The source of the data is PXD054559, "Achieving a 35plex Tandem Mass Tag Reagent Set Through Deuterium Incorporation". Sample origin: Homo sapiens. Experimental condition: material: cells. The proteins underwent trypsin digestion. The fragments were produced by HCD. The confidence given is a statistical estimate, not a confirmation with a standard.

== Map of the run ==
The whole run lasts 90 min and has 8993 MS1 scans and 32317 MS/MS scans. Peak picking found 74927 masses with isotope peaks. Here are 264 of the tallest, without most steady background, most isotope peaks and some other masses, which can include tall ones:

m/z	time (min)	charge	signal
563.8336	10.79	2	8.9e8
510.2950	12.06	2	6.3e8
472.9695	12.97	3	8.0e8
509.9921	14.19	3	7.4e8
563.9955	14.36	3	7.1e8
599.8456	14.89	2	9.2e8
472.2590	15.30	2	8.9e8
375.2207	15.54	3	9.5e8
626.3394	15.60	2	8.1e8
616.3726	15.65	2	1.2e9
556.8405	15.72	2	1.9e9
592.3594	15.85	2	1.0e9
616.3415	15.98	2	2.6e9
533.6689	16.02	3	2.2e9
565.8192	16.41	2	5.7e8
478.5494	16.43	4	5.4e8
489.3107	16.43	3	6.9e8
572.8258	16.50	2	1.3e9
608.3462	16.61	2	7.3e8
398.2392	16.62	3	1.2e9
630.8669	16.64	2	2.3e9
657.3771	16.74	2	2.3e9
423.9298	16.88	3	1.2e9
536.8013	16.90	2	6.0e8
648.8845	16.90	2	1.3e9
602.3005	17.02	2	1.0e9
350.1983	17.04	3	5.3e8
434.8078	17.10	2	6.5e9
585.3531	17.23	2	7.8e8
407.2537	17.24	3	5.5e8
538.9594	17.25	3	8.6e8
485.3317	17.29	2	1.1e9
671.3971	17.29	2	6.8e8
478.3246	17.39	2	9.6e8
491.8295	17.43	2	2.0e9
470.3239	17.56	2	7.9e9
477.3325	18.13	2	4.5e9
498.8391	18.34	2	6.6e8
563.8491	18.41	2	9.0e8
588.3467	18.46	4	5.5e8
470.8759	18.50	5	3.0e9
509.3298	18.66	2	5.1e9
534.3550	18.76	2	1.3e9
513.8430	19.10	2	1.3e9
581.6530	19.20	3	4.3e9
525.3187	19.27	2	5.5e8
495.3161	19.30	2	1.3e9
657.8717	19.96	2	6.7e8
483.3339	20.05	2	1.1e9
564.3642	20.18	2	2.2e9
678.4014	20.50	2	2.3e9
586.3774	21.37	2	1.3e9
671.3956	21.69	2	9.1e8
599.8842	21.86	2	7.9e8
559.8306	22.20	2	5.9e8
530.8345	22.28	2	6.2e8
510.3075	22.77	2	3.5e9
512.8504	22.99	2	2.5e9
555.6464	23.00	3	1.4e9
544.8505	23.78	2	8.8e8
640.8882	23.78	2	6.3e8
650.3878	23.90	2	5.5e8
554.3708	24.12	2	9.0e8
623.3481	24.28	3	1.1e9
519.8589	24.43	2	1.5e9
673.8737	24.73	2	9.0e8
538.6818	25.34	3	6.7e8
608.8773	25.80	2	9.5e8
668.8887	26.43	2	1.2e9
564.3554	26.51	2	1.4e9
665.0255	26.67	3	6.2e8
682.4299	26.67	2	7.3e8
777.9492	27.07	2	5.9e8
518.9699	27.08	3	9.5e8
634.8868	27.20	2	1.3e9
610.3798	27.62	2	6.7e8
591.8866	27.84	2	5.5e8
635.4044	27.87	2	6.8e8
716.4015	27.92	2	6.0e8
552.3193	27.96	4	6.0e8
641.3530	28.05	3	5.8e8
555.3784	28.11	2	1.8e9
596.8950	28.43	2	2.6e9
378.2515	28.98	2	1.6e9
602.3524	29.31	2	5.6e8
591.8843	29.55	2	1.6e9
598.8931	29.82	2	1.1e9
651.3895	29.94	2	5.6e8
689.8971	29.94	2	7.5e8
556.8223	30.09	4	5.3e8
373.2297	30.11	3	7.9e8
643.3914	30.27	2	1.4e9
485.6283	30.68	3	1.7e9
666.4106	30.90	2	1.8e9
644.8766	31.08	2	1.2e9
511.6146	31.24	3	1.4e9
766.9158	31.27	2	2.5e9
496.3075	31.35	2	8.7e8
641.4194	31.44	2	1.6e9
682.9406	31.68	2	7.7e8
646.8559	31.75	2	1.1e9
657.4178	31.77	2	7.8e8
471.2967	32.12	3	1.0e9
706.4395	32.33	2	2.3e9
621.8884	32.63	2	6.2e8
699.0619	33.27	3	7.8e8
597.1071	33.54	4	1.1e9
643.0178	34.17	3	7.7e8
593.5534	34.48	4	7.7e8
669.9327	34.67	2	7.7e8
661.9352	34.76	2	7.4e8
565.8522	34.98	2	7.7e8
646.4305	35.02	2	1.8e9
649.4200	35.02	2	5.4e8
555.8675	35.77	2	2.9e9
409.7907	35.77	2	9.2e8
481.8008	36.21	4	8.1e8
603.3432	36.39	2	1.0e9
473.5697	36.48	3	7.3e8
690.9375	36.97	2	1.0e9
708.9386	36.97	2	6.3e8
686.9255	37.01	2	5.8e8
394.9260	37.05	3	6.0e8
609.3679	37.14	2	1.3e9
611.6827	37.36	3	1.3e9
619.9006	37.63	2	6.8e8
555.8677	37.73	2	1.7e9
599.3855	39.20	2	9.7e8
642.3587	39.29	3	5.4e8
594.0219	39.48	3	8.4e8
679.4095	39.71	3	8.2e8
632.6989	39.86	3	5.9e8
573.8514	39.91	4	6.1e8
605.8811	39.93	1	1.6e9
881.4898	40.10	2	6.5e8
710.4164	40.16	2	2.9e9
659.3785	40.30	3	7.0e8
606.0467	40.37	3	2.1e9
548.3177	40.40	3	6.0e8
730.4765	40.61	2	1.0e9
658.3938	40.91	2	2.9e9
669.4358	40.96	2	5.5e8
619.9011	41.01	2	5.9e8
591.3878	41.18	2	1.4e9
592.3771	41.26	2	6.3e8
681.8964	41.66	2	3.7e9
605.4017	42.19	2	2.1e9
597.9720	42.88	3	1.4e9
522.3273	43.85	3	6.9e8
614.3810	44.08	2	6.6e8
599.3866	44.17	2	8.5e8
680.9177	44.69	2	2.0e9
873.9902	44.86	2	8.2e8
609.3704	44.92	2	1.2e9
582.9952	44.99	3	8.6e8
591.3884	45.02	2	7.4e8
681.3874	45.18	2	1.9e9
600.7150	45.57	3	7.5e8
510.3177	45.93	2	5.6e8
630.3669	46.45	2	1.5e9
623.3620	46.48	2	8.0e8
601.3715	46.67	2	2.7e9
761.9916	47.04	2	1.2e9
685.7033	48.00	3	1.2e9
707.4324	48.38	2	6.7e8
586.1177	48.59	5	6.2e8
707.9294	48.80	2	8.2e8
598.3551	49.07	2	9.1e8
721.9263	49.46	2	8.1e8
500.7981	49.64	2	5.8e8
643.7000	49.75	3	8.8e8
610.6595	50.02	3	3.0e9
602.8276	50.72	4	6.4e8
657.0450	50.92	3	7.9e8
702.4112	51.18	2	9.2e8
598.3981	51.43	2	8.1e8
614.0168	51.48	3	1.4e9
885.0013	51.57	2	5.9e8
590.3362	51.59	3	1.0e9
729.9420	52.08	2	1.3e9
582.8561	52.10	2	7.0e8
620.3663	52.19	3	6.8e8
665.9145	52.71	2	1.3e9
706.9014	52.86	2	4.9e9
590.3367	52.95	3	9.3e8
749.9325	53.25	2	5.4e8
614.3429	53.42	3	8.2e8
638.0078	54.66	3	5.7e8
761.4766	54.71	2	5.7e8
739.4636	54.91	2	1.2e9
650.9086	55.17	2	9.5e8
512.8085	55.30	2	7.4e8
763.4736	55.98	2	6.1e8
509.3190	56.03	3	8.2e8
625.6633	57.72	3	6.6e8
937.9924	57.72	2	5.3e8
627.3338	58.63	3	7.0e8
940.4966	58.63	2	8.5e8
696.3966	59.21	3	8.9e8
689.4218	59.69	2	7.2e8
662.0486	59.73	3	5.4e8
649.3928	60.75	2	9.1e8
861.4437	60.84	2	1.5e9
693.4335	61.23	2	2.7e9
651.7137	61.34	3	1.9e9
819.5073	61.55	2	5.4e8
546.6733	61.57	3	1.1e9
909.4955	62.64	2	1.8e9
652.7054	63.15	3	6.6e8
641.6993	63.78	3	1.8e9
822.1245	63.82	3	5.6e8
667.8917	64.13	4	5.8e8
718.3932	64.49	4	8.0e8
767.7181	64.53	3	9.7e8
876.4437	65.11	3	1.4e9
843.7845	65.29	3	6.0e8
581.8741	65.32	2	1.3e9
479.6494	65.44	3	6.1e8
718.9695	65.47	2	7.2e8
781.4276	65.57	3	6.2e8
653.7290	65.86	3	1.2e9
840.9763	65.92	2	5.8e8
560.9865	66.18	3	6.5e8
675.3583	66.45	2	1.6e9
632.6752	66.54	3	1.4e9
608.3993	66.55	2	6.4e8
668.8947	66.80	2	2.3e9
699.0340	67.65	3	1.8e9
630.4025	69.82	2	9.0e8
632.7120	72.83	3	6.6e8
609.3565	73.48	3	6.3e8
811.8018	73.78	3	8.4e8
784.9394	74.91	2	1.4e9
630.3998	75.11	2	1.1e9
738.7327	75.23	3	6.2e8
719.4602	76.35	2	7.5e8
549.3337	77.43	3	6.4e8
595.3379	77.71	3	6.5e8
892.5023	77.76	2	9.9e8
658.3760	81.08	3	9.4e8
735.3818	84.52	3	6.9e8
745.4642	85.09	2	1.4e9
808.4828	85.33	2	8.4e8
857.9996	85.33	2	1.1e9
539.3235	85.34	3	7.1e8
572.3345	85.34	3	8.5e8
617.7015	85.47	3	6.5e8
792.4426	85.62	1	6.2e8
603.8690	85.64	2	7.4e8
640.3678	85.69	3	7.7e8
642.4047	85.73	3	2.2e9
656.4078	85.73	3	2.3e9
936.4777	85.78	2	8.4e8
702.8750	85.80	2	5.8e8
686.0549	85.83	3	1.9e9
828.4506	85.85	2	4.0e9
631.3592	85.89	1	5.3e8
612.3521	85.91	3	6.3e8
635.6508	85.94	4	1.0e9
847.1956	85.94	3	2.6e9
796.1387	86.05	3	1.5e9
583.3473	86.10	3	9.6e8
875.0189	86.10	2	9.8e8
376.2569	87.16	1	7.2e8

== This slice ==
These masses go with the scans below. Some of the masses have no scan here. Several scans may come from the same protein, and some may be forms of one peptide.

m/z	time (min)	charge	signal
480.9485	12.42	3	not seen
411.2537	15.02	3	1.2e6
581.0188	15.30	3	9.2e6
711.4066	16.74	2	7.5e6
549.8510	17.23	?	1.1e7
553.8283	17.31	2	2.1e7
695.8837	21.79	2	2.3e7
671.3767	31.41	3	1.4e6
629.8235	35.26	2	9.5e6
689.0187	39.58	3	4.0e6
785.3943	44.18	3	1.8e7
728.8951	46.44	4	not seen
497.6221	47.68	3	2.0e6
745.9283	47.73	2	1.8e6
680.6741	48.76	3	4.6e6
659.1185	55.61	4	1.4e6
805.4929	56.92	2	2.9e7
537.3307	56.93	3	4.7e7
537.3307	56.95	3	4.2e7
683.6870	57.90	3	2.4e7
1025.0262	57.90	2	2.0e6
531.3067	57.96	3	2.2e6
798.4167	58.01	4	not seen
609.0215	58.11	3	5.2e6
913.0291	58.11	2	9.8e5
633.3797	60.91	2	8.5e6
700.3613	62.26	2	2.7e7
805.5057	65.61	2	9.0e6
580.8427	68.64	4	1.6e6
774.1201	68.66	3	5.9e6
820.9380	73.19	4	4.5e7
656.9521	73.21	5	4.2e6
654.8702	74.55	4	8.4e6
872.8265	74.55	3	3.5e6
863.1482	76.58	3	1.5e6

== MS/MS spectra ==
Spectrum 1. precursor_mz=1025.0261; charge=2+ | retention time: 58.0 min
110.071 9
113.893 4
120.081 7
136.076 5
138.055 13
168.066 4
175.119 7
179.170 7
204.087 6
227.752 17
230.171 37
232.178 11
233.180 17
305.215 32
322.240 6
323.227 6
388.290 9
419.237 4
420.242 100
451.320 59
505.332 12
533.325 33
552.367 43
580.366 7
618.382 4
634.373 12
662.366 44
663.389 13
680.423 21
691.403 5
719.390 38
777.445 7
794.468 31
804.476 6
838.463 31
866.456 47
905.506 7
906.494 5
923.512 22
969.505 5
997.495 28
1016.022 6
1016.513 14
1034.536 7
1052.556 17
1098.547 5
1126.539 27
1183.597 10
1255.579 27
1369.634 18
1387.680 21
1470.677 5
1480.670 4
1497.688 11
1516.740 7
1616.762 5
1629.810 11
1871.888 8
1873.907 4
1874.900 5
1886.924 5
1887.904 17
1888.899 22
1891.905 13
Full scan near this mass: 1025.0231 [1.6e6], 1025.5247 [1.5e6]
Candidates, best first:
#1 [+304.2071]-DIEGFMEENQTK[+304.2071] (99%)
From: Microtubule-actin cross-linking factor 1, isoforms 1/2/3/4/5 (MACF1, Q9UPN3)
Peak labels: {"451.320": "y1", "552.367": "y2", "680.423": "y3", "794.468": "y4", "923.512": "y5", "1052.556": "y6", "1183.597": "y7", "1387.680": "y9", "1516.740": "y10", "1629.810": "y11", "420.242": "b1", "533.325": "b2", "662.366": "b3", "719.390": "b4", "866.456": "b5", "997.495": "b6", "1126.539": "b7", "1255.579": "b8", "1369.634": "b9", "1497.688": "b10", "663.389": "y3-NH3", "777.445": "y4-NH3", "905.506": "y5-H2O", "906.494": "y5-NH3", "1034.536": "y6-H2O", "1480.670": "b10-NH3", "505.332": "a2", "634.373": "a3", "838.463": "a5", "969.505": "a6", "1098.547": "a7", "1016.022": "p-H2O^2", "1016.513": "p-NH3^2", "120.081": "F immonium", "305.215": "intact tag"}

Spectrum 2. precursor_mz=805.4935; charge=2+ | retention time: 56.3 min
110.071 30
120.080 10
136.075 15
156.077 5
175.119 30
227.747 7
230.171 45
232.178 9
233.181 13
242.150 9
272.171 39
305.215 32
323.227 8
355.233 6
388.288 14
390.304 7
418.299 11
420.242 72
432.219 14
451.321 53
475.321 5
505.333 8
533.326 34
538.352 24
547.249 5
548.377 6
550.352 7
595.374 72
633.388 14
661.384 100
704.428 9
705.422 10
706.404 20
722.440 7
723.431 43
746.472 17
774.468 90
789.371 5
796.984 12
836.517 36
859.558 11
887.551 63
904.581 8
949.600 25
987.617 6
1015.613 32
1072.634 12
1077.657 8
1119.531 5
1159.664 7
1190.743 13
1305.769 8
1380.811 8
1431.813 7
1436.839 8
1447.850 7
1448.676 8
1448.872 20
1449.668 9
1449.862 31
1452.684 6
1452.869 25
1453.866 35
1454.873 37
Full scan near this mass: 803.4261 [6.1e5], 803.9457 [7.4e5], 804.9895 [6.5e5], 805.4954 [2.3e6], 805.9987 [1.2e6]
Candidates, best first:
#1 [+304.2071]-DLQLLQGSK[+304.2071] (99%)
From: Fanconi anemia group I protein (FANCI, Q9NVI1)
Peak labels: {"451.321": "y1", "538.352": "y2", "595.374": "y3", "723.431": "y4", "836.517": "y5", "949.600": "y6", "1077.657": "y7", "1190.743": "y8", "420.242": "b1", "533.326": "b2", "661.384": "b3", "774.468": "b4", "887.551": "b5", "1015.613": "b6", "1072.634": "b7", "1159.664": "b8", "705.422": "y4-H2O", "706.404": "y4-NH3", "505.333": "a2", "633.388": "a3", "746.472": "a4", "859.558": "a5", "987.617": "a6", "796.984": "p-NH3^2", "242.150": "internal LQ", "355.233": "internal LQL", "305.215": "intact tag"}

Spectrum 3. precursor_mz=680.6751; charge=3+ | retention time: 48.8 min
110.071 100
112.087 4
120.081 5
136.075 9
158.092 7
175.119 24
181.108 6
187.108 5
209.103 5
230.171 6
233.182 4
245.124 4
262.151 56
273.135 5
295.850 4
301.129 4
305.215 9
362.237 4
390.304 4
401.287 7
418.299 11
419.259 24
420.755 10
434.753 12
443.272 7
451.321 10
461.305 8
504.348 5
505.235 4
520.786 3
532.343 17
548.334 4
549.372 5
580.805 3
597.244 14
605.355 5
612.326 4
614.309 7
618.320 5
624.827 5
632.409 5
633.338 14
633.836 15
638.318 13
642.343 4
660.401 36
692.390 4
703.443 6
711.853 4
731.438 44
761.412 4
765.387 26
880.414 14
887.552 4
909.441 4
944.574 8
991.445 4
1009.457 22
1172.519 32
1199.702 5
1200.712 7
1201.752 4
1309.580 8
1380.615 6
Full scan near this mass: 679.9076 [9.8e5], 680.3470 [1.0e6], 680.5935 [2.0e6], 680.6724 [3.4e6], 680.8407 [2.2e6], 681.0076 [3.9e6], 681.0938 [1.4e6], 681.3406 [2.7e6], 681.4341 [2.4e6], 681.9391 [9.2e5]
Candidates, best first:
#1 [+304.2071]-NLQAHYEDFLQDSR (99%)
From: Microtubule-actin cross-linking factor 1, isoforms 1/2/3/4/5 (MACF1, Q9UPN3)
Peak labels: {"175.119": "y1", "262.151": "y2", "505.235": "y4", "618.320": "y5", "765.387": "y6", "880.414": "y7", "1009.457": "y8", "1172.519": "y9", "1309.580": "y10", "1380.615": "y11", "419.259": "b1", "532.343": "b2", "660.401": "b3", "731.438": "b4", "434.753": "b5^2", "580.805": "b7^2", "638.318": "b8^2", "711.853": "b9^2", "158.092": "y1-NH3", "245.124": "y2-NH3", "991.445": "y8-H2O", "504.348": "a2", "632.409": "a3", "703.443": "a4", "181.108": "internal AH-CO", "209.103": "internal AH", "273.135": "internal HY-CO", "301.129": "internal HY", "110.071": "H immonium", "112.087": "R-NH3 immonium", "120.081": "F immonium", "136.075": "Y immonium", "305.215": "intact tag"}

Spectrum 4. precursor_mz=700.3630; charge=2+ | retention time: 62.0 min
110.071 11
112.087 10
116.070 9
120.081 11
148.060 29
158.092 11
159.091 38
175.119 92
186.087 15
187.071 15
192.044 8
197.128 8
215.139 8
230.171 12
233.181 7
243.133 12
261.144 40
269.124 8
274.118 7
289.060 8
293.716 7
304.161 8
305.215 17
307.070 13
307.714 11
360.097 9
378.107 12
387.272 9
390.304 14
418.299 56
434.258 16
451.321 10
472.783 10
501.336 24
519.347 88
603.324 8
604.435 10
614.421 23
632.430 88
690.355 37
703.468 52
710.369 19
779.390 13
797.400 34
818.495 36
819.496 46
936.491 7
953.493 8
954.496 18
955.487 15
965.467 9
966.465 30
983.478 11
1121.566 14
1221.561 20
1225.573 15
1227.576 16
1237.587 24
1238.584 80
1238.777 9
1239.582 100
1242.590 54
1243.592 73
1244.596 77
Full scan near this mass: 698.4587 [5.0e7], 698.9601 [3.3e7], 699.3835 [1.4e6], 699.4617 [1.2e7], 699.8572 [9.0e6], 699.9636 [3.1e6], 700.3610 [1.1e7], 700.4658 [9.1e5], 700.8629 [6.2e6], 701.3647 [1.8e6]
Candidates, best first:
#1 [+304.2071]-EFESWLER (99%)
From: Microtubule-actin cross-linking factor 1, isoforms 1/2/3/4/5 (MACF1, Q9UPN3)
Peak labels: {"175.119": "y1", "304.161": "y2", "603.324": "y4", "690.355": "y5", "966.465": "y7", "434.258": "b1", "710.369": "b3", "797.400": "b4", "983.478": "b5", "158.092": "y1-NH3", "779.390": "b4-H2O", "965.467": "b5-H2O", "955.487": "a5", "112.087": "R-NH3 immonium", "120.081": "F immonium", "159.091": "W immonium", "305.215": "intact tag"}

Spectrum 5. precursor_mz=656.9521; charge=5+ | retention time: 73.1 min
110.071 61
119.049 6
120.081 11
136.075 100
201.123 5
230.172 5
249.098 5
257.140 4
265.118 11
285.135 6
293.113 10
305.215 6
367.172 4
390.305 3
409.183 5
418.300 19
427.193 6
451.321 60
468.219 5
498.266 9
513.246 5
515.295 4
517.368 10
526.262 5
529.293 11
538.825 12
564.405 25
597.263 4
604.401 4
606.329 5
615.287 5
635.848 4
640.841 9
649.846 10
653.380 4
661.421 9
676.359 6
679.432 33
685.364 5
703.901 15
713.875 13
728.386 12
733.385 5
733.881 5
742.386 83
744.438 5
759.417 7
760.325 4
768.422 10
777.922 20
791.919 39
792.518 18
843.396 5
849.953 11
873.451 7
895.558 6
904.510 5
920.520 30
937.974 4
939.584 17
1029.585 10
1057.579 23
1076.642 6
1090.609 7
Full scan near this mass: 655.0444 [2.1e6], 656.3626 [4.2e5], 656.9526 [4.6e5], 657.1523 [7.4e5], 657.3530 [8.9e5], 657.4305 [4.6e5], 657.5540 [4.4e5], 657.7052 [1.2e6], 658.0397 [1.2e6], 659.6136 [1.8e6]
Candidates, best first:
#1 [+304.2071]-LVSGMQHPGSAGGVYETTQHFIDIK[+304.2071] (99%)
From: Protein ERGIC-53 (LMAN1, P49257)
Peak labels: {"451.321": "y1", "564.405": "y2", "679.432": "y3", "792.518": "y4", "939.584": "y5", "1076.642": "y6", "538.825": "y6^2", "653.380": "y8^2", "703.901": "y9^2", "768.422": "y10^2", "849.953": "y11^2", "418.300": "b1", "517.368": "b2", "604.401": "b3", "661.421": "b4", "920.520": "b6", "1057.579": "b7", "529.293": "b7^2", "606.329": "b9^2", "649.846": "b10^2", "685.364": "b11^2", "713.875": "b12^2", "742.386": "b13^2", "791.919": "b14^2", "873.451": "b15^2", "937.974": "b16^2", "759.417": "y10-H2O^2", "640.841": "b10-H2O^2", "676.359": "b11-H2O^2", "733.385": "b13-H2O^2", "390.305": "a1", "1029.585": "a7", "257.140": "internal HF-CO", "265.118": "internal YE-CO", "285.135": "internal HF", "293.113": "internal YE", "367.172": "internal TQH", "427.193": "internal PGSAGG", "468.219": "internal TTQH", "513.246": "internal HFID", "110.071": "H immonium", "120.081": "F immonium", "136.075": "Y immonium", "305.215": "intact tag", "733.881": "b13-H2O^2 M+1"}

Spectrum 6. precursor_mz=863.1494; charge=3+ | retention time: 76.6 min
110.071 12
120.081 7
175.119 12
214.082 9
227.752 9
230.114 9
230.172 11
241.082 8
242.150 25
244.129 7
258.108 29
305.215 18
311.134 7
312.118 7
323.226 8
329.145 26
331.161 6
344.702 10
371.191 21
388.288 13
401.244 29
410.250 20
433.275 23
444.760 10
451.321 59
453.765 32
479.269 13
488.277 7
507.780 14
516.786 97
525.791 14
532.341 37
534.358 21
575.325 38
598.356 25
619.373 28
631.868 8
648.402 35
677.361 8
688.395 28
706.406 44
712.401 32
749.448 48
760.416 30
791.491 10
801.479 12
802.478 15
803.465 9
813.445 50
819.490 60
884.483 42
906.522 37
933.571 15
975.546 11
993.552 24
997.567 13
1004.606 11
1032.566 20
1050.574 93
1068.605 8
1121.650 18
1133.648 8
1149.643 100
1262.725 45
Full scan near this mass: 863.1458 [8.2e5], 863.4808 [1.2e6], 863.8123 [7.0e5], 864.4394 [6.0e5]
Candidates, best first:
#1 [+304.2071]-QVSSLSSGVIQEALATNM[+15.9949]K[+304.2071] (99%)
From: Microtubule-actin cross-linking factor 1, isoforms 1/2/3/4/5 (MACF1, Q9UPN3)
Peak labels: {"451.321": "y1", "598.356": "y2", "712.401": "y3", "813.445": "y4", "884.483": "y5", "997.567": "y6", "1068.605": "y7", "433.275": "b1", "532.341": "b2", "619.373": "b3", "706.406": "b4", "819.490": "b5", "906.522": "b6", "993.552": "b7", "1050.574": "b8", "1149.643": "b9", "1262.725": "b10", "534.358": "y2-CH4SO", "648.402": "y3-CH4SO", "749.448": "y4-CH4SO", "933.571": "y6-CH4SO", "1004.606": "y7-CH4SO", "1133.648": "y8-CH4SO", "688.395": "b4-H2O", "801.479": "b5-H2O", "975.546": "b7-H2O", "1032.566": "b8-H2O", "791.491": "a5", "1121.650": "a9", "230.114": "internal QE-CO", "242.150": "internal IQ", "244.129": "internal SGV", "258.108": "internal QE", "311.134": "internal QEA-H2O", "329.145": "internal QEA", "331.161": "internal SSGV", "371.191": "internal IQE", "305.215": "intact tag"}

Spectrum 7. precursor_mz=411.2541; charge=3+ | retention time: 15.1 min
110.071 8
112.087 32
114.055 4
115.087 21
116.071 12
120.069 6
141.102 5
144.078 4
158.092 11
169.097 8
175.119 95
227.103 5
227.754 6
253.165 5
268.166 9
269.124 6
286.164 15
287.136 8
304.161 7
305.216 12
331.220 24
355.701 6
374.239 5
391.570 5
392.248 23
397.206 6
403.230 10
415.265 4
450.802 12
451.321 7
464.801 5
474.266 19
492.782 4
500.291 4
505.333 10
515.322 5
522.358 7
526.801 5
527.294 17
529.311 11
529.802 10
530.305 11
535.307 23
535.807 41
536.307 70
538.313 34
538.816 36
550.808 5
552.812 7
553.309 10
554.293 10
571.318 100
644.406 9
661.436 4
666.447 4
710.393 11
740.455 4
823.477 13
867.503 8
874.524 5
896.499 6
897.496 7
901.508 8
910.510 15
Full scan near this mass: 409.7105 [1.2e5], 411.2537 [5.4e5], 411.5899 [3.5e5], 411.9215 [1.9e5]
Candidates, best first:
#1 [+304.2071]-SLRPAVER (99%)
From: Microtubule-actin cross-linking factor 1, isoforms 1/2/3/4/5 (MACF1, Q9UPN3)
Peak labels: {"175.119": "y1", "304.161": "y2", "403.230": "y3", "474.266": "y4", "571.318": "y5", "286.164": "y5^2", "392.248": "b1", "505.333": "b2", "661.436": "b3", "331.220": "b3^2", "415.265": "b5^2", "464.801": "b6^2", "158.092": "y1-NH3", "287.136": "y2-NH3", "553.309": "y5-H2O", "554.293": "y5-NH3", "710.393": "y6-NH3", "355.701": "y6-NH3^2", "823.477": "y7-NH3", "644.406": "b3-NH3", "141.102": "internal PA-CO", "169.097": "internal PA", "268.166": "internal PAV", "397.206": "internal PAVE", "112.087": "R-NH3 immonium", "305.216": "intact tag"}

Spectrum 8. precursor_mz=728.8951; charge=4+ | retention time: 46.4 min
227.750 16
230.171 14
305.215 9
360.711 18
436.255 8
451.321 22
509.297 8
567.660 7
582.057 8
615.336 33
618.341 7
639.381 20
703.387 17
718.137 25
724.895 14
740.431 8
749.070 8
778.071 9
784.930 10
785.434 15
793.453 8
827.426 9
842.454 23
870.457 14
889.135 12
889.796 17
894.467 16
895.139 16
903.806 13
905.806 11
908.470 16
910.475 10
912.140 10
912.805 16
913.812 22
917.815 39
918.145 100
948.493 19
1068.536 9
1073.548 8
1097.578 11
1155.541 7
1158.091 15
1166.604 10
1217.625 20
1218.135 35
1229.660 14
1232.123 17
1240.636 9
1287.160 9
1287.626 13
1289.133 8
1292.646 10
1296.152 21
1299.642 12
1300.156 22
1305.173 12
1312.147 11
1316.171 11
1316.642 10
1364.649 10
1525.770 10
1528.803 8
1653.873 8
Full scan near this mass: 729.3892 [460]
Candidates, best first:
#1 [+304.2071]-MQRPSLPDLSRPNTTSSTGMK[+304.2071] (90%)
From: WAS/WASL-interacting protein family member 2 (WIPF2, Q8TF74)
Peak labels: {"451.321": "y1", "639.381": "y3", "740.431": "y4", "842.454": "y13^2", "948.493": "y15^2", "436.255": "b1", "360.711": "b3^2", "509.297": "b6^2", "1229.660": "b8", "615.336": "b8^2", "793.453": "b11^2", "1166.604": "y19-NH3^2", "703.387": "b3-NH3", "784.930": "b11-NH3^2", "305.215": "intact tag", "785.434": "b11-NH3^2 M+1"}

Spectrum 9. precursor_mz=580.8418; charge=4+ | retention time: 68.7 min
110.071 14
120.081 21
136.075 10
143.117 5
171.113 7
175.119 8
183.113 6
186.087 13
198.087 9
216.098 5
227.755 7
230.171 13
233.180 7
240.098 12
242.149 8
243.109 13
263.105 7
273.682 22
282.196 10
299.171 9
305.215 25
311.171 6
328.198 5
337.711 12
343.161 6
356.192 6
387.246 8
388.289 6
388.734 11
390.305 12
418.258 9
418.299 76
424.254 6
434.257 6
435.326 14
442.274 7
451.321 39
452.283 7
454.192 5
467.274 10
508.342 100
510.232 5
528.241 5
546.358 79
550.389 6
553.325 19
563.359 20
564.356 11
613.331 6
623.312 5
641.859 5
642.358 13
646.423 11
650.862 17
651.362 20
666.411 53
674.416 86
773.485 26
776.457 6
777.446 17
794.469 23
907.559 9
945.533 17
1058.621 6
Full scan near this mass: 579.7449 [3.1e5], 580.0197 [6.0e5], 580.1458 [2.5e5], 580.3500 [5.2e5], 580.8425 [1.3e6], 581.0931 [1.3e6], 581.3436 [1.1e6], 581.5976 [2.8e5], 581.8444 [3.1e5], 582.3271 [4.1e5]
Candidates, best first:
#1 [+304.2071]-LQQVN[+0.9840]GLGQGLIQSAGK[+304.2071] (95%)
From: Microtubule-actin cross-linking factor 1, isoforms 1/2/3/4/5 (MACF1, Q9UPN3)
Peak labels: {"451.321": "y1", "508.342": "y2", "666.411": "y4", "794.469": "y5", "907.559": "y6", "418.299": "b1", "546.358": "b2", "674.416": "b3", "773.485": "b4", "945.533": "b6", "1058.621": "b7", "776.457": "y5-H2O", "777.446": "y5-NH3", "388.734": "y5-H2O^2", "390.305": "a1", "646.423": "a3", "143.117": "internal GL-CO", "171.113": "internal GL", "186.087": "internal GQ", "198.087": "internal QS-H2O", "216.098": "internal QS", "242.149": "internal IQ", "243.109": "internal GQG", "299.171": "internal LGQ", "343.161": "internal QVN[+0.9840]", "356.192": "internal QQV", "305.215": "intact tag"}

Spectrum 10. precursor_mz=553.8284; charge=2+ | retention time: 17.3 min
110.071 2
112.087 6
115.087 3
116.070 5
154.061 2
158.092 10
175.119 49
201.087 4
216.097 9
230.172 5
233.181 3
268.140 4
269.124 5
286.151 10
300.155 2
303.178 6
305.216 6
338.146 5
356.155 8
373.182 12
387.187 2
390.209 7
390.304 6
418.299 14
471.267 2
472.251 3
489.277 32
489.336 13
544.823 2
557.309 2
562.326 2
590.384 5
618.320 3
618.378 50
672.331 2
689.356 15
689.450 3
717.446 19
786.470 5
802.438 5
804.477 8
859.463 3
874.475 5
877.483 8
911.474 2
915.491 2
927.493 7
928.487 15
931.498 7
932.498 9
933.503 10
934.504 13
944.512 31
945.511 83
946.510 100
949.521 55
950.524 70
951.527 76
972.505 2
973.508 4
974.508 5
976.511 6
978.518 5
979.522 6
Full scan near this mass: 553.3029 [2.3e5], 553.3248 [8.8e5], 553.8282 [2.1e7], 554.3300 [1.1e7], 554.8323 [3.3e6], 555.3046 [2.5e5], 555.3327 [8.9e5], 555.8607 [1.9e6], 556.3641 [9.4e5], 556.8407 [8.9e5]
Candidates, best first:
#1 [+304.2071]-LAEVSQR (99%)
From: Microtubule-actin cross-linking factor 1, isoforms 1/2/3/4/5 (MACF1, Q9UPN3)
Peak labels: {"175.119": "y1", "303.178": "y2", "390.209": "y3", "489.277": "y4", "618.320": "y5", "689.356": "y6", "418.299": "b1", "489.336": "b2", "618.378": "b3", "717.446": "b4", "804.477": "b5", "158.092": "y1-NH3", "286.151": "y2-NH3", "373.182": "y3-NH3", "471.267": "y4-H2O", "472.251": "y4-NH3", "672.331": "y6-NH3", "786.470": "b5-H2O", "390.304": "a1", "590.384": "a3", "689.450": "a4", "544.823": "p-H2O^2", "300.155": "internal AEV", "387.187": "internal AEVS", "112.087": "R-NH3 immonium", "305.216": "intact tag"}

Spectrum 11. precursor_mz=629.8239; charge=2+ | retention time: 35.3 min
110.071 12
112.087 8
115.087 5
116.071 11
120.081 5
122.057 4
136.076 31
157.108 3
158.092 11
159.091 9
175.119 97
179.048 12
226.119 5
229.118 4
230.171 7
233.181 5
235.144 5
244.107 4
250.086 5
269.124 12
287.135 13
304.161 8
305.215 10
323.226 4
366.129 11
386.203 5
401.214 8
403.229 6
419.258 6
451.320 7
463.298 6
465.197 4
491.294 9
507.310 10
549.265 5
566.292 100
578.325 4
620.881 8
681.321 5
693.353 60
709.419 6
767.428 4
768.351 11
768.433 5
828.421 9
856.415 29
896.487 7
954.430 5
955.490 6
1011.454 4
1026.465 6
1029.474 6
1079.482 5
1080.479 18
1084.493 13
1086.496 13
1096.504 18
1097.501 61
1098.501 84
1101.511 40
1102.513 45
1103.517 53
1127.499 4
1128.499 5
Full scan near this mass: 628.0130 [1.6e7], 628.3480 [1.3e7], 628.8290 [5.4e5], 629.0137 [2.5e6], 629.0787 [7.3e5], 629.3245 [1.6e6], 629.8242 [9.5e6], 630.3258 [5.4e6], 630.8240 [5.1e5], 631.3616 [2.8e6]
Candidates, best first:
#1 [+304.2071]-WSDYVER (99%)
From: Paired amphipathic helix protein Sin3a (SIN3A, Q96ST3)
Peak labels: {"175.119": "y1", "304.161": "y2", "403.229": "y3", "566.292": "y4", "681.321": "y5", "768.351": "y6", "491.294": "b1", "578.325": "b2", "693.353": "b3", "856.415": "b4", "955.490": "b5", "157.108": "y1-H2O", "158.092": "y1-NH3", "287.135": "y2-NH3", "386.203": "y3-NH3", "549.265": "y4-NH3", "463.298": "a1", "828.421": "a4", "229.118": "internal VE", "366.129": "internal SDY", "465.197": "internal SDYV", "112.087": "R-NH3 immonium", "136.076": "Y immonium", "159.091": "W immonium", "305.215": "intact tag"}

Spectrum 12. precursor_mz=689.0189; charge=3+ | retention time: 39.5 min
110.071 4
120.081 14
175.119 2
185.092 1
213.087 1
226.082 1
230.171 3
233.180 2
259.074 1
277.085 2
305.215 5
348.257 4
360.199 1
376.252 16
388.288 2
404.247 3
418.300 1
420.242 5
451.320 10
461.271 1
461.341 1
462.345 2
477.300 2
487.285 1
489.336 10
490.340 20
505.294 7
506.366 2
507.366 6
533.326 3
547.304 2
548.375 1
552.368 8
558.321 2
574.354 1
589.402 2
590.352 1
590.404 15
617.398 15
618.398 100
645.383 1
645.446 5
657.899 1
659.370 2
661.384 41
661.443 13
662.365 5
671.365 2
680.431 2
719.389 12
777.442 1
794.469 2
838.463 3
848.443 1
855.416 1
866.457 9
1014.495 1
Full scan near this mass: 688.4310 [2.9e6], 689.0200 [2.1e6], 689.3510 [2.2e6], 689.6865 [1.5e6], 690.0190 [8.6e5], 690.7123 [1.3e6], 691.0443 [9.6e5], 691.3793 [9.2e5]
Against scan 1, the neutral mass is about 16.00 Da heavier. Recurring here: that scan's b2, b3, b4, b5, y1, y2, y3 and y4.
Candidates, best first:
#1 [+304.2071]-DIEGFM[+15.9949]EENQTK[+304.2071] (99%)
From: Microtubule-actin cross-linking factor 1, isoforms 1/2/3/4/5 (MACF1, Q9UPN3)
Peak labels: {"451.320": "y1", "552.368": "y2", "680.431": "y3", "794.469": "y4", "420.242": "b1", "533.326": "b2", "662.365": "b3", "719.389": "b4", "866.457": "b5", "777.442": "y4-NH3", "848.443": "b5-H2O", "838.463": "a5", "120.081": "F immonium", "305.215": "intact tag"}

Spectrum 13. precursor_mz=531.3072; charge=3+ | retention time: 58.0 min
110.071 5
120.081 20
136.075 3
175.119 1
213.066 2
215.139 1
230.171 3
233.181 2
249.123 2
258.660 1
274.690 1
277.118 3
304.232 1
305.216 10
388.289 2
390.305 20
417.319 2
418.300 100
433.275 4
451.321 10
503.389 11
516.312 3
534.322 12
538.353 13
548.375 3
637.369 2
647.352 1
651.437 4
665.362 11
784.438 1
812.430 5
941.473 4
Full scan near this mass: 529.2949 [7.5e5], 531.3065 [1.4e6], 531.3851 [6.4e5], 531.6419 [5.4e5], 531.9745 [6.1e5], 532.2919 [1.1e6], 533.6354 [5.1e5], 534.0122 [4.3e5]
Candidates, best first:
#1 [+304.2071]-QTMFELSK[+304.2071] (99%)
From: Histone acetyltransferase KAT2A (KAT2A, Q92830)
Peak labels: {"451.321": "y1", "538.353": "y2", "651.437": "y3", "433.275": "b1", "534.322": "b2", "665.362": "b3", "812.430": "b4", "941.473": "b5", "516.312": "b2-H2O", "647.352": "b3-H2O", "637.369": "a3", "784.438": "a4", "120.081": "F immonium", "305.216": "intact tag"}

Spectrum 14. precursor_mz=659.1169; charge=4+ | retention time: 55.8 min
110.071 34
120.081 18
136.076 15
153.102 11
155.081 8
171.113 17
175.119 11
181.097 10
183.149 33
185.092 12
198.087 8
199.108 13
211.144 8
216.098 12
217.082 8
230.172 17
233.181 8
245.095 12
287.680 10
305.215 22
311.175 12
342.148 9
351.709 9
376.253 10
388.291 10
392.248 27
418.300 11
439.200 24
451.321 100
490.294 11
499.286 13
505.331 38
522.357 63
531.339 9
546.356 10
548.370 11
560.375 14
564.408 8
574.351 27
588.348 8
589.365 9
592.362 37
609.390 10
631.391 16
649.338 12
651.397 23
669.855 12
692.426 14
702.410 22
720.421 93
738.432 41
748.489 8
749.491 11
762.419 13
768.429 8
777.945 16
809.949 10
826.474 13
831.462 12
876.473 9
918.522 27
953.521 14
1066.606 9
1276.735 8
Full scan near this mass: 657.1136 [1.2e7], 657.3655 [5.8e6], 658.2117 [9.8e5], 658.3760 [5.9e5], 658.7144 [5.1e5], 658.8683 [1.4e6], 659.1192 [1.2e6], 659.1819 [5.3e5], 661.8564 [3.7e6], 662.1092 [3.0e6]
Candidates, best first:
#1 [+304.2071]-SLSQPTPPPM[+15.9949]PILSQSEAK[+304.2071] isolated at M+1 (90%)
From: Microtubule-actin cross-linking factor 1, isoforms 1/2/3/4/5 (MACF1, Q9UPN3)
Peak labels: {"451.321": "y1", "522.357": "y2", "651.397": "y3", "738.432": "y4", "953.521": "y6", "1066.606": "y7", "1276.735": "y9", "392.248": "b1", "505.331": "b2", "592.362": "b3", "720.421": "b4", "918.522": "b6", "574.351": "b3-H2O", "702.410": "b4-H2O", "692.426": "a4", "171.113": "internal PT-CO", "181.097": "internal PT-H2O", "183.149": "internal PI-CO", "198.087": "internal SQ-H2O", "199.108": "internal PT", "211.144": "internal PI", "216.098": "internal SQ", "217.082": "internal SE", "245.095": "internal PM[+15.9949]", "342.148": "internal PPM[+15.9949]", "439.200": "internal PPPM[+15.9949]", "649.338": "internal PPPM[+15.9949]PI", "305.215": "intact tag"}

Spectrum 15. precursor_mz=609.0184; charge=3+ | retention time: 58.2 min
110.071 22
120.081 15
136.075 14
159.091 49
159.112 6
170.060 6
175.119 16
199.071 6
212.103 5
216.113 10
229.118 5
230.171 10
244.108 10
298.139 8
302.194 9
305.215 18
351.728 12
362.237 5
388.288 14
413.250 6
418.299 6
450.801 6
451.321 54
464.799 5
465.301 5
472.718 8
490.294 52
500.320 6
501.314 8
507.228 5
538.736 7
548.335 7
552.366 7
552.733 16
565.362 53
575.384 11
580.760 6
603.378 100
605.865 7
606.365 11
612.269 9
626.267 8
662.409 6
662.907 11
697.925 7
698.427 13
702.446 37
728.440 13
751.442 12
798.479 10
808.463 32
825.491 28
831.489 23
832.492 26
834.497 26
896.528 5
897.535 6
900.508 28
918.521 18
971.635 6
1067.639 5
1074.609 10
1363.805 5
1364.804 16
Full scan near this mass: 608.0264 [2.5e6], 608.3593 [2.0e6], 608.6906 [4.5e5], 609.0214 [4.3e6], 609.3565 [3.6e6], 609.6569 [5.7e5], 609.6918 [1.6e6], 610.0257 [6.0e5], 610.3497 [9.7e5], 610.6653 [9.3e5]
Candidates, best first:
#1 [+304.2071]-GQLVESVGWNK[+304.2071] (99%)
From: Vacuolar protein sorting-associated protein 18 homolog (VPS18, Q9P253)
Peak labels: {"451.321": "y1", "565.362": "y2", "751.442": "y3", "808.463": "y4", "362.237": "b1", "490.294": "b2", "603.378": "b3", "702.446": "b4", "831.489": "b5", "918.521": "b6", "1074.609": "b8", "548.335": "y2-NH3", "900.508": "b6-H2O", "575.384": "a3", "216.113": "internal GW-CO", "229.118": "internal VE", "244.108": "internal GW", "159.091": "W immonium", "305.215": "intact tag"}

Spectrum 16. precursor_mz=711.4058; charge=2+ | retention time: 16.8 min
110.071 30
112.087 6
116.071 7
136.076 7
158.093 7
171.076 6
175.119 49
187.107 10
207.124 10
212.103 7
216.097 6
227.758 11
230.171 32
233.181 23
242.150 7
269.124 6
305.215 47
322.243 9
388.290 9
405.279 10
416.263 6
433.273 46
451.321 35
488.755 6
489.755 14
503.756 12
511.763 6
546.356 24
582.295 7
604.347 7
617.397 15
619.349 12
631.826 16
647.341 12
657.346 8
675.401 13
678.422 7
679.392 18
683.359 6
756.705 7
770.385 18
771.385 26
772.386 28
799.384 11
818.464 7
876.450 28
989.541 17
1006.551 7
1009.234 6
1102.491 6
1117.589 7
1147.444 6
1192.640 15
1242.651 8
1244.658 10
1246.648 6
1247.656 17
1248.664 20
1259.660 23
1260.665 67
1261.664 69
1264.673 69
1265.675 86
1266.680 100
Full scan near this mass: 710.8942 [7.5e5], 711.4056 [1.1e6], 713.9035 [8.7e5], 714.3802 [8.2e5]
Candidates, best first:
#1 [+304.2071]-QIASNTSLQR (99%)
From: Mitogen-activated protein kinase kinase kinase 20 (MAP3K20, Q9NYL2)
Peak labels: {"175.119": "y1", "416.263": "y3", "604.347": "y5", "876.450": "y8", "989.541": "y9", "433.273": "b1", "546.356": "b2", "617.397": "b3", "818.464": "b5", "1006.551": "b7", "158.093": "y1-NH3", "405.279": "a1", "112.087": "R-NH3 immonium", "305.215": "intact tag"}

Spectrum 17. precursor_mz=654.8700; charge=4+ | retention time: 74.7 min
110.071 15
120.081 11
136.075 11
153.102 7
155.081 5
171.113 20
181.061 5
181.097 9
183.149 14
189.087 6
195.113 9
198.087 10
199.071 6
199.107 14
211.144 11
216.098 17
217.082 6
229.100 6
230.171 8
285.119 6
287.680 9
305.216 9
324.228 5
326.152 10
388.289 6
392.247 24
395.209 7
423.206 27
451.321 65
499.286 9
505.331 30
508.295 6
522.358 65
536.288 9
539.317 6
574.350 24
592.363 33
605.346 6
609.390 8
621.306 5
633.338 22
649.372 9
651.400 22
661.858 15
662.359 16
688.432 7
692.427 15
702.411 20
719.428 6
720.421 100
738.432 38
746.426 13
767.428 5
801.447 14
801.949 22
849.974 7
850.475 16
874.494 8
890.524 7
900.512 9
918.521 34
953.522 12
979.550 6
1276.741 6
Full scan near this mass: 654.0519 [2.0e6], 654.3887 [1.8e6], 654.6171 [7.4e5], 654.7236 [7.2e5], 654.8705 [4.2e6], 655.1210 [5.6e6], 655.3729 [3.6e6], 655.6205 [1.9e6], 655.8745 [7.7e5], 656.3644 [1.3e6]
Candidates, best first:
#1 [+304.2071]-SLSQPTPPPMPILSQSEAK[+304.2071] (99%)
From: Microtubule-actin cross-linking factor 1, isoforms 1/2/3/4/5 (MACF1, Q9UPN3)
Peak labels: {"451.321": "y1", "522.358": "y2", "651.400": "y3", "738.432": "y4", "953.522": "y6", "1276.741": "y9", "801.447": "y12^2", "849.974": "y13^2", "392.247": "b1", "505.331": "b2", "592.363": "b3", "720.421": "b4", "918.521": "b6", "574.350": "b3-H2O", "702.411": "b4-H2O", "692.427": "a4", "890.524": "a6", "171.113": "internal PT-CO", "181.097": "internal PT-H2O", "183.149": "internal PI-CO", "189.087": "internal SE-CO", "195.113": "internal PP", "198.087": "internal SQ-H2O", "199.071": "internal SE-H2O", "199.107": "internal PT", "211.144": "internal PI", "216.098": "internal SQ", "217.082": "internal SE", "229.100": "internal PM", "324.228": "internal PIL", "326.152": "internal PPM", "423.206": "internal PPPM", "536.288": "internal PPMPI", "539.317": "internal PILSQ", "621.306": "internal PTPPPM", "633.338": "internal PPPMPI", "649.372": "internal PPMPIL", "305.216": "intact tag", "801.949": "y12^2 M+1"}

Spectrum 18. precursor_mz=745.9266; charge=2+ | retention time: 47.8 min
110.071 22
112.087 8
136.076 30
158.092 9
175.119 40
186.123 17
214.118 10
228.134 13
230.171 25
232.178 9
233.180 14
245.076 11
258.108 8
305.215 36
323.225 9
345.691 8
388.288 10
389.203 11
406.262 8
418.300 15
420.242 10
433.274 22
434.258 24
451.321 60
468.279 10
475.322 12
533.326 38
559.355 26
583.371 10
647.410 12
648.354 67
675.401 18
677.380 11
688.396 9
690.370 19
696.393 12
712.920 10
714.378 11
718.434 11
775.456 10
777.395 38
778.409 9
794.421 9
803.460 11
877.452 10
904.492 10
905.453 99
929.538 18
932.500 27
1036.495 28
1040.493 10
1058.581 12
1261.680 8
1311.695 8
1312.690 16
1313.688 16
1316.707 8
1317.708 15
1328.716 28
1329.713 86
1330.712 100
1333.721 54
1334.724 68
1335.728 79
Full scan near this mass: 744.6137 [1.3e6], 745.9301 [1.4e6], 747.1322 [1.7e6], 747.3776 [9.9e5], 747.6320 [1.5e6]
Candidates, best first:
#1 [+304.2071]-QEQLELTLGR (90%)
From: Microtubule-actin cross-linking factor 1, isoforms 1/2/3/4/5 (MACF1, Q9UPN3)
Peak labels: {"175.119": "y1", "559.355": "y5", "688.396": "y6", "929.538": "y8", "1058.581": "y9", "433.274": "b1", "690.370": "b3", "803.460": "b4", "932.500": "b5", "158.092": "y1-NH3", "112.087": "R-NH3 immonium", "305.215": "intact tag"}

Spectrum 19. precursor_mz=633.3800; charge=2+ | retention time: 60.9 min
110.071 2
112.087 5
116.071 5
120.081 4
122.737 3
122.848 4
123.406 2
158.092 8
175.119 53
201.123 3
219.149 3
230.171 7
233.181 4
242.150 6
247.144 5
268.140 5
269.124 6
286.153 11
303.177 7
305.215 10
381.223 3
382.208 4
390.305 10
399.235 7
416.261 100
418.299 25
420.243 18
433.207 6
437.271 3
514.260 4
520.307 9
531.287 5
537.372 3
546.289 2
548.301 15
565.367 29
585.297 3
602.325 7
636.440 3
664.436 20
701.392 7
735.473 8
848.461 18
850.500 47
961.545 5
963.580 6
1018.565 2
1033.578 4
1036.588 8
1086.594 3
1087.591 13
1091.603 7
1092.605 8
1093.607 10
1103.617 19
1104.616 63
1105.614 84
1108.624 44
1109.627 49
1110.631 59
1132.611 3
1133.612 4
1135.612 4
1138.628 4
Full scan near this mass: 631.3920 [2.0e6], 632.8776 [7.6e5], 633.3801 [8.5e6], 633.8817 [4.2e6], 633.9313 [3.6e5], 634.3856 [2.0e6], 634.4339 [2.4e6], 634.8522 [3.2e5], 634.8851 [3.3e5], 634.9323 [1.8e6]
Candidates, best first:
#1 [+304.2071]-LFVADLQR (99%)
From: Histone acetyltransferase KAT2A (KAT2A, Q92830)
Peak labels: {"175.119": "y1", "303.177": "y2", "416.261": "y3", "531.287": "y4", "602.325": "y5", "701.392": "y6", "848.461": "y7", "418.299": "b1", "565.367": "b2", "664.436": "b3", "735.473": "b4", "850.500": "b5", "963.580": "b6", "158.092": "y1-NH3", "286.153": "y2-NH3", "399.235": "y3-NH3", "514.260": "y4-NH3", "585.297": "y5-NH3", "390.305": "a1", "537.372": "a2", "636.440": "a3", "219.149": "internal FV-CO", "242.150": "internal LQ", "247.144": "internal FV", "433.207": "internal FVAD", "112.087": "R-NH3 immonium", "120.081": "F immonium", "305.215": "intact tag"}

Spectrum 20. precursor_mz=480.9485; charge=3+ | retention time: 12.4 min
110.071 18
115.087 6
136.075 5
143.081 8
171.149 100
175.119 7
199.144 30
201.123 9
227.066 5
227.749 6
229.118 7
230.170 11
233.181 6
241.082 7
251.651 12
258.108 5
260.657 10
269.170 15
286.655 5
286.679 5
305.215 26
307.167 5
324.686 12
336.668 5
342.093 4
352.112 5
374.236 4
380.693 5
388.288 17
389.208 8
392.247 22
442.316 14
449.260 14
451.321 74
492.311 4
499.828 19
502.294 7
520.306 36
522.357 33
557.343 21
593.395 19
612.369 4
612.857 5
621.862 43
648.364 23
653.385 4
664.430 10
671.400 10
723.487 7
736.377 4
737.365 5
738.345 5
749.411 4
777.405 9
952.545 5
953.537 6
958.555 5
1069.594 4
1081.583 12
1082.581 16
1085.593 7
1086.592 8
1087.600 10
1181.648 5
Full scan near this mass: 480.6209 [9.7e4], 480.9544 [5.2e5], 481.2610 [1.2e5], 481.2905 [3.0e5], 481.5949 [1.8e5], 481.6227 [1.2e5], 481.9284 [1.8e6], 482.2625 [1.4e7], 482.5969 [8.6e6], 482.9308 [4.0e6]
Candidates, best first:
#1 [+304.2071]-SQQEAAAK[+304.2071] (99%)
From: Protein ERGIC-53 (LMAN1, P49257)
Peak labels: {"451.321": "y1", "522.357": "y2", "593.395": "y3", "664.430": "y4", "392.247": "b1", "520.306": "b2", "648.364": "b3", "777.405": "b4", "502.294": "b2-H2O", "492.311": "a2", "749.411": "a4", "305.215": "intact tag"}

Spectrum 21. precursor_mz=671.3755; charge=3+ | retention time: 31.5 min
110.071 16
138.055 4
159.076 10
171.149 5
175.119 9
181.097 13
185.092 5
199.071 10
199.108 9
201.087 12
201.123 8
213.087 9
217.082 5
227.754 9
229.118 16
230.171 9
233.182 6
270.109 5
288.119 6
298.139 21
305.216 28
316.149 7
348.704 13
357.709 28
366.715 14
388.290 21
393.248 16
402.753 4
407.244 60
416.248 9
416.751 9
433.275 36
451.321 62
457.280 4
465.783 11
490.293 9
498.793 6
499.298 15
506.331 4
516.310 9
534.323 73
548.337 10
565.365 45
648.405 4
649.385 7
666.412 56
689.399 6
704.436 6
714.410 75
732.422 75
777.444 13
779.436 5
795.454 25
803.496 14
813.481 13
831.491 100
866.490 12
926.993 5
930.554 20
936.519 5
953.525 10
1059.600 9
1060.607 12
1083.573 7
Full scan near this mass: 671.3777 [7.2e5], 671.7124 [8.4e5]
Candidates, best first:
#1 [+304.2071]-QTPTVVESAETNK[+304.2071] (99%)
From: Retroelement silencing factor 1 (RESF1, Q9HCM1)
Peak labels: {"451.321": "y1", "565.365": "y2", "666.412": "y3", "795.454": "y4", "866.490": "y5", "953.525": "y6", "433.275": "b1", "534.323": "b2", "732.422": "b4", "831.491": "b5", "930.554": "b6", "1059.600": "b7", "548.337": "y2-NH3", "648.405": "y3-H2O", "649.385": "y3-NH3", "777.444": "y4-H2O", "516.310": "b2-H2O", "714.410": "b4-H2O", "813.481": "b5-H2O", "506.331": "a2", "803.496": "a5", "159.076": "internal SA", "181.097": "internal TP-H2O", "199.071": "internal ES-H2O", "199.108": "internal TP", "201.087": "internal AE", "201.123": "internal TV", "217.082": "internal ES", "229.118": "internal VE", "270.109": "internal ESA-H2O", "288.119": "internal ESA", "298.139": "internal VES-H2O", "316.149": "internal VES", "305.216": "intact tag"}

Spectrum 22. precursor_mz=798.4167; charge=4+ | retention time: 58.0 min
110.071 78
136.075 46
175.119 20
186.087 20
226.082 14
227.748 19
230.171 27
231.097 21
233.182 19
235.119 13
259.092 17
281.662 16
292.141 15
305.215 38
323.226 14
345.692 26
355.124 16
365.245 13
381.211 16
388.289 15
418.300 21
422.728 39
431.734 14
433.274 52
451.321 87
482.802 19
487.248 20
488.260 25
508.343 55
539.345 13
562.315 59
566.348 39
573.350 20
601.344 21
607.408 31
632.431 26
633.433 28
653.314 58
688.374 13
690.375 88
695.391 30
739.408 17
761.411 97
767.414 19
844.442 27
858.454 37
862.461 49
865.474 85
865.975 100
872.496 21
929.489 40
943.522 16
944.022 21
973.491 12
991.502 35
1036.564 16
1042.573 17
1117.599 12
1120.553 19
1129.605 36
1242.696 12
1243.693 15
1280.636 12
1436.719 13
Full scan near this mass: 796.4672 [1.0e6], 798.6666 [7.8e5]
Candidates, best first:
#1 [+304.2071]-QEQATEENAGVPVGPHLSLAYEDK[+304.2071] (99%)
From: Paired amphipathic helix protein Sin3a (SIN3A, Q96ST3)
Peak labels: {"451.321": "y1", "566.348": "y2", "695.391": "y3", "858.454": "y4", "929.489": "y5", "1042.573": "y6", "1129.605": "y7", "1242.696": "y8", "767.414": "y11^2", "865.474": "y13^2", "943.522": "y15^2", "433.274": "b1", "562.315": "b2", "690.375": "b3", "761.411": "b4", "862.461": "b5", "991.502": "b6", "1120.553": "b7", "844.442": "b5-H2O", "973.491": "b6-H2O", "186.087": "internal NA", "231.097": "internal TE", "235.119": "internal PH", "259.092": "internal EE", "292.141": "internal GPH", "488.260": "internal PVGPH", "601.344": "internal PVGPHL", "110.071": "H immonium", "136.075": "Y immonium", "305.215": "intact tag", "865.975": "y13^2 M+1", "944.022": "y15^2 M+1", "1243.693": "y8 M+1"}

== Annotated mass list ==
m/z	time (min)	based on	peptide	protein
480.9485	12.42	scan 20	[+304.2071]-SQQEAAAK[+304.2071]	LMAN1
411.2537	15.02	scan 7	[+304.2071]-SLRPAVER	MACF1
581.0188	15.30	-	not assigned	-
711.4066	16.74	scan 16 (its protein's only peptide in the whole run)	[+304.2071]-QIASNTSLQR	MAP3K20 (rests on one peptide)
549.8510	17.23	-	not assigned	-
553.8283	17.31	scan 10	[+304.2071]-LAEVSQR	MACF1
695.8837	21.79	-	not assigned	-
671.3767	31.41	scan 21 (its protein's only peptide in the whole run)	[+304.2071]-QTPTVVESAETNK[+304.2071]	RESF1 (rests on one peptide)
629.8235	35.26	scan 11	[+304.2071]-WSDYVER	SIN3A
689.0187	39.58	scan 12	[+304.2071]-DIEGFM[+15.9949]EENQTK[+304.2071]	MACF1
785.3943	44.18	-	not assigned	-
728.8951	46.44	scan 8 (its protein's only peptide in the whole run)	[+304.2071]-MQRPSLPDLSRPNTTSSTGMK[+304.2071]	WIPF2 (rests on one peptide)
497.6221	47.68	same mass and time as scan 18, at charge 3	[+304.2071]-QEQLELTLGR	MACF1
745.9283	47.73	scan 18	[+304.2071]-QEQLELTLGR	MACF1
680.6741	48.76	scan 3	[+304.2071]-NLQAHYEDFLQDSR	MACF1
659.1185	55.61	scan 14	[+304.2071]-SLSQPTPPPM[+15.9949]PILSQSEAK[+304.2071] isolated at M+1	MACF1
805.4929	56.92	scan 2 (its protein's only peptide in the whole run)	[+304.2071]-DLQLLQGSK[+304.2071]	FANCI (rests on one peptide)
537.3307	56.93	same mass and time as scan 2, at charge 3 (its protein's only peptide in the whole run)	[+304.2071]-DLQLLQGSK[+304.2071]	FANCI (rests on one peptide)
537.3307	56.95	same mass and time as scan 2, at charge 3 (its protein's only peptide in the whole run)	[+304.2071]-DLQLLQGSK[+304.2071]	FANCI (rests on one peptide)
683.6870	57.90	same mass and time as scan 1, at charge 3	[+304.2071]-DIEGFMEENQTK[+304.2071]	MACF1
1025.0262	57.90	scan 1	[+304.2071]-DIEGFMEENQTK[+304.2071]	MACF1
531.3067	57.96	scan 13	[+304.2071]-QTMFELSK[+304.2071]	KAT2A
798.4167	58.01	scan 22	[+304.2071]-QEQATEENAGVPVGPHLSLAYEDK[+304.2071]	SIN3A
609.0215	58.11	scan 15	[+304.2071]-GQLVESVGWNK[+304.2071]	VPS18
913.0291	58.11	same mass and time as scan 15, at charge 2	[+304.2071]-GQLVESVGWNK[+304.2071]	VPS18
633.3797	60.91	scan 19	[+304.2071]-LFVADLQR	KAT2A
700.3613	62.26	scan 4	[+304.2071]-EFESWLER	MACF1
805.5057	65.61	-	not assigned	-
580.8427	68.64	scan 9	[+304.2071]-LQQVN[+0.9840]GLGQGLIQSAGK[+304.2071]	MACF1
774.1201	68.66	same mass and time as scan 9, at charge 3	[+304.2071]-LQQVN[+0.9840]GLGQGLIQSAGK[+304.2071]	MACF1
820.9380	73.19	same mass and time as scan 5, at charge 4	[+304.2071]-LVSGMQHPGSAGGVYETTQHFIDIK[+304.2071]	LMAN1
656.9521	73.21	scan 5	[+304.2071]-LVSGMQHPGSAGGVYETTQHFIDIK[+304.2071]	LMAN1
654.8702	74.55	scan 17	[+304.2071]-SLSQPTPPPMPILSQSEAK[+304.2071]	MACF1
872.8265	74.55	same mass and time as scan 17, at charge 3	[+304.2071]-SLSQPTPPPMPILSQSEAK[+304.2071]	MACF1
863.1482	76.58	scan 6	[+304.2071]-QVSSLSSGVIQEALATNM[+15.9949]K[+304.2071]	MACF1

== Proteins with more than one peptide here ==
- Scans 1, 3, 4, 6, 7, 9, 10, 12, 14, 17 and 18: 9 peptides of Microtubule-actin cross-linking factor 1, isoforms 1/2/3/4/5 (MACF1, Q9UPN3). These scans cover residues 418-425, 992-1005, 3679-3690, 3893-3900, 4139-4157, 4195-4201, 5225-5234, 5291-5307 and 6967-6985 of its 7388 residues.
- Scans 5 and 20: 2 peptides of Protein ERGIC-53 (LMAN1, P49257). These scans cover residues 416-440 and 500-507 of its 510 residues.
- Scans 11 and 22: 2 peptides of Paired amphipathic helix protein Sin3a (SIN3A, Q96ST3). These scans cover residues 761-784 and 1098-1104 of its 1273 residues.
- Scans 13 and 19: 2 peptides of Histone acetyltransferase KAT2A (KAT2A, Q92830). These scans cover residues 252-259 and 792-799 of its 837 residues.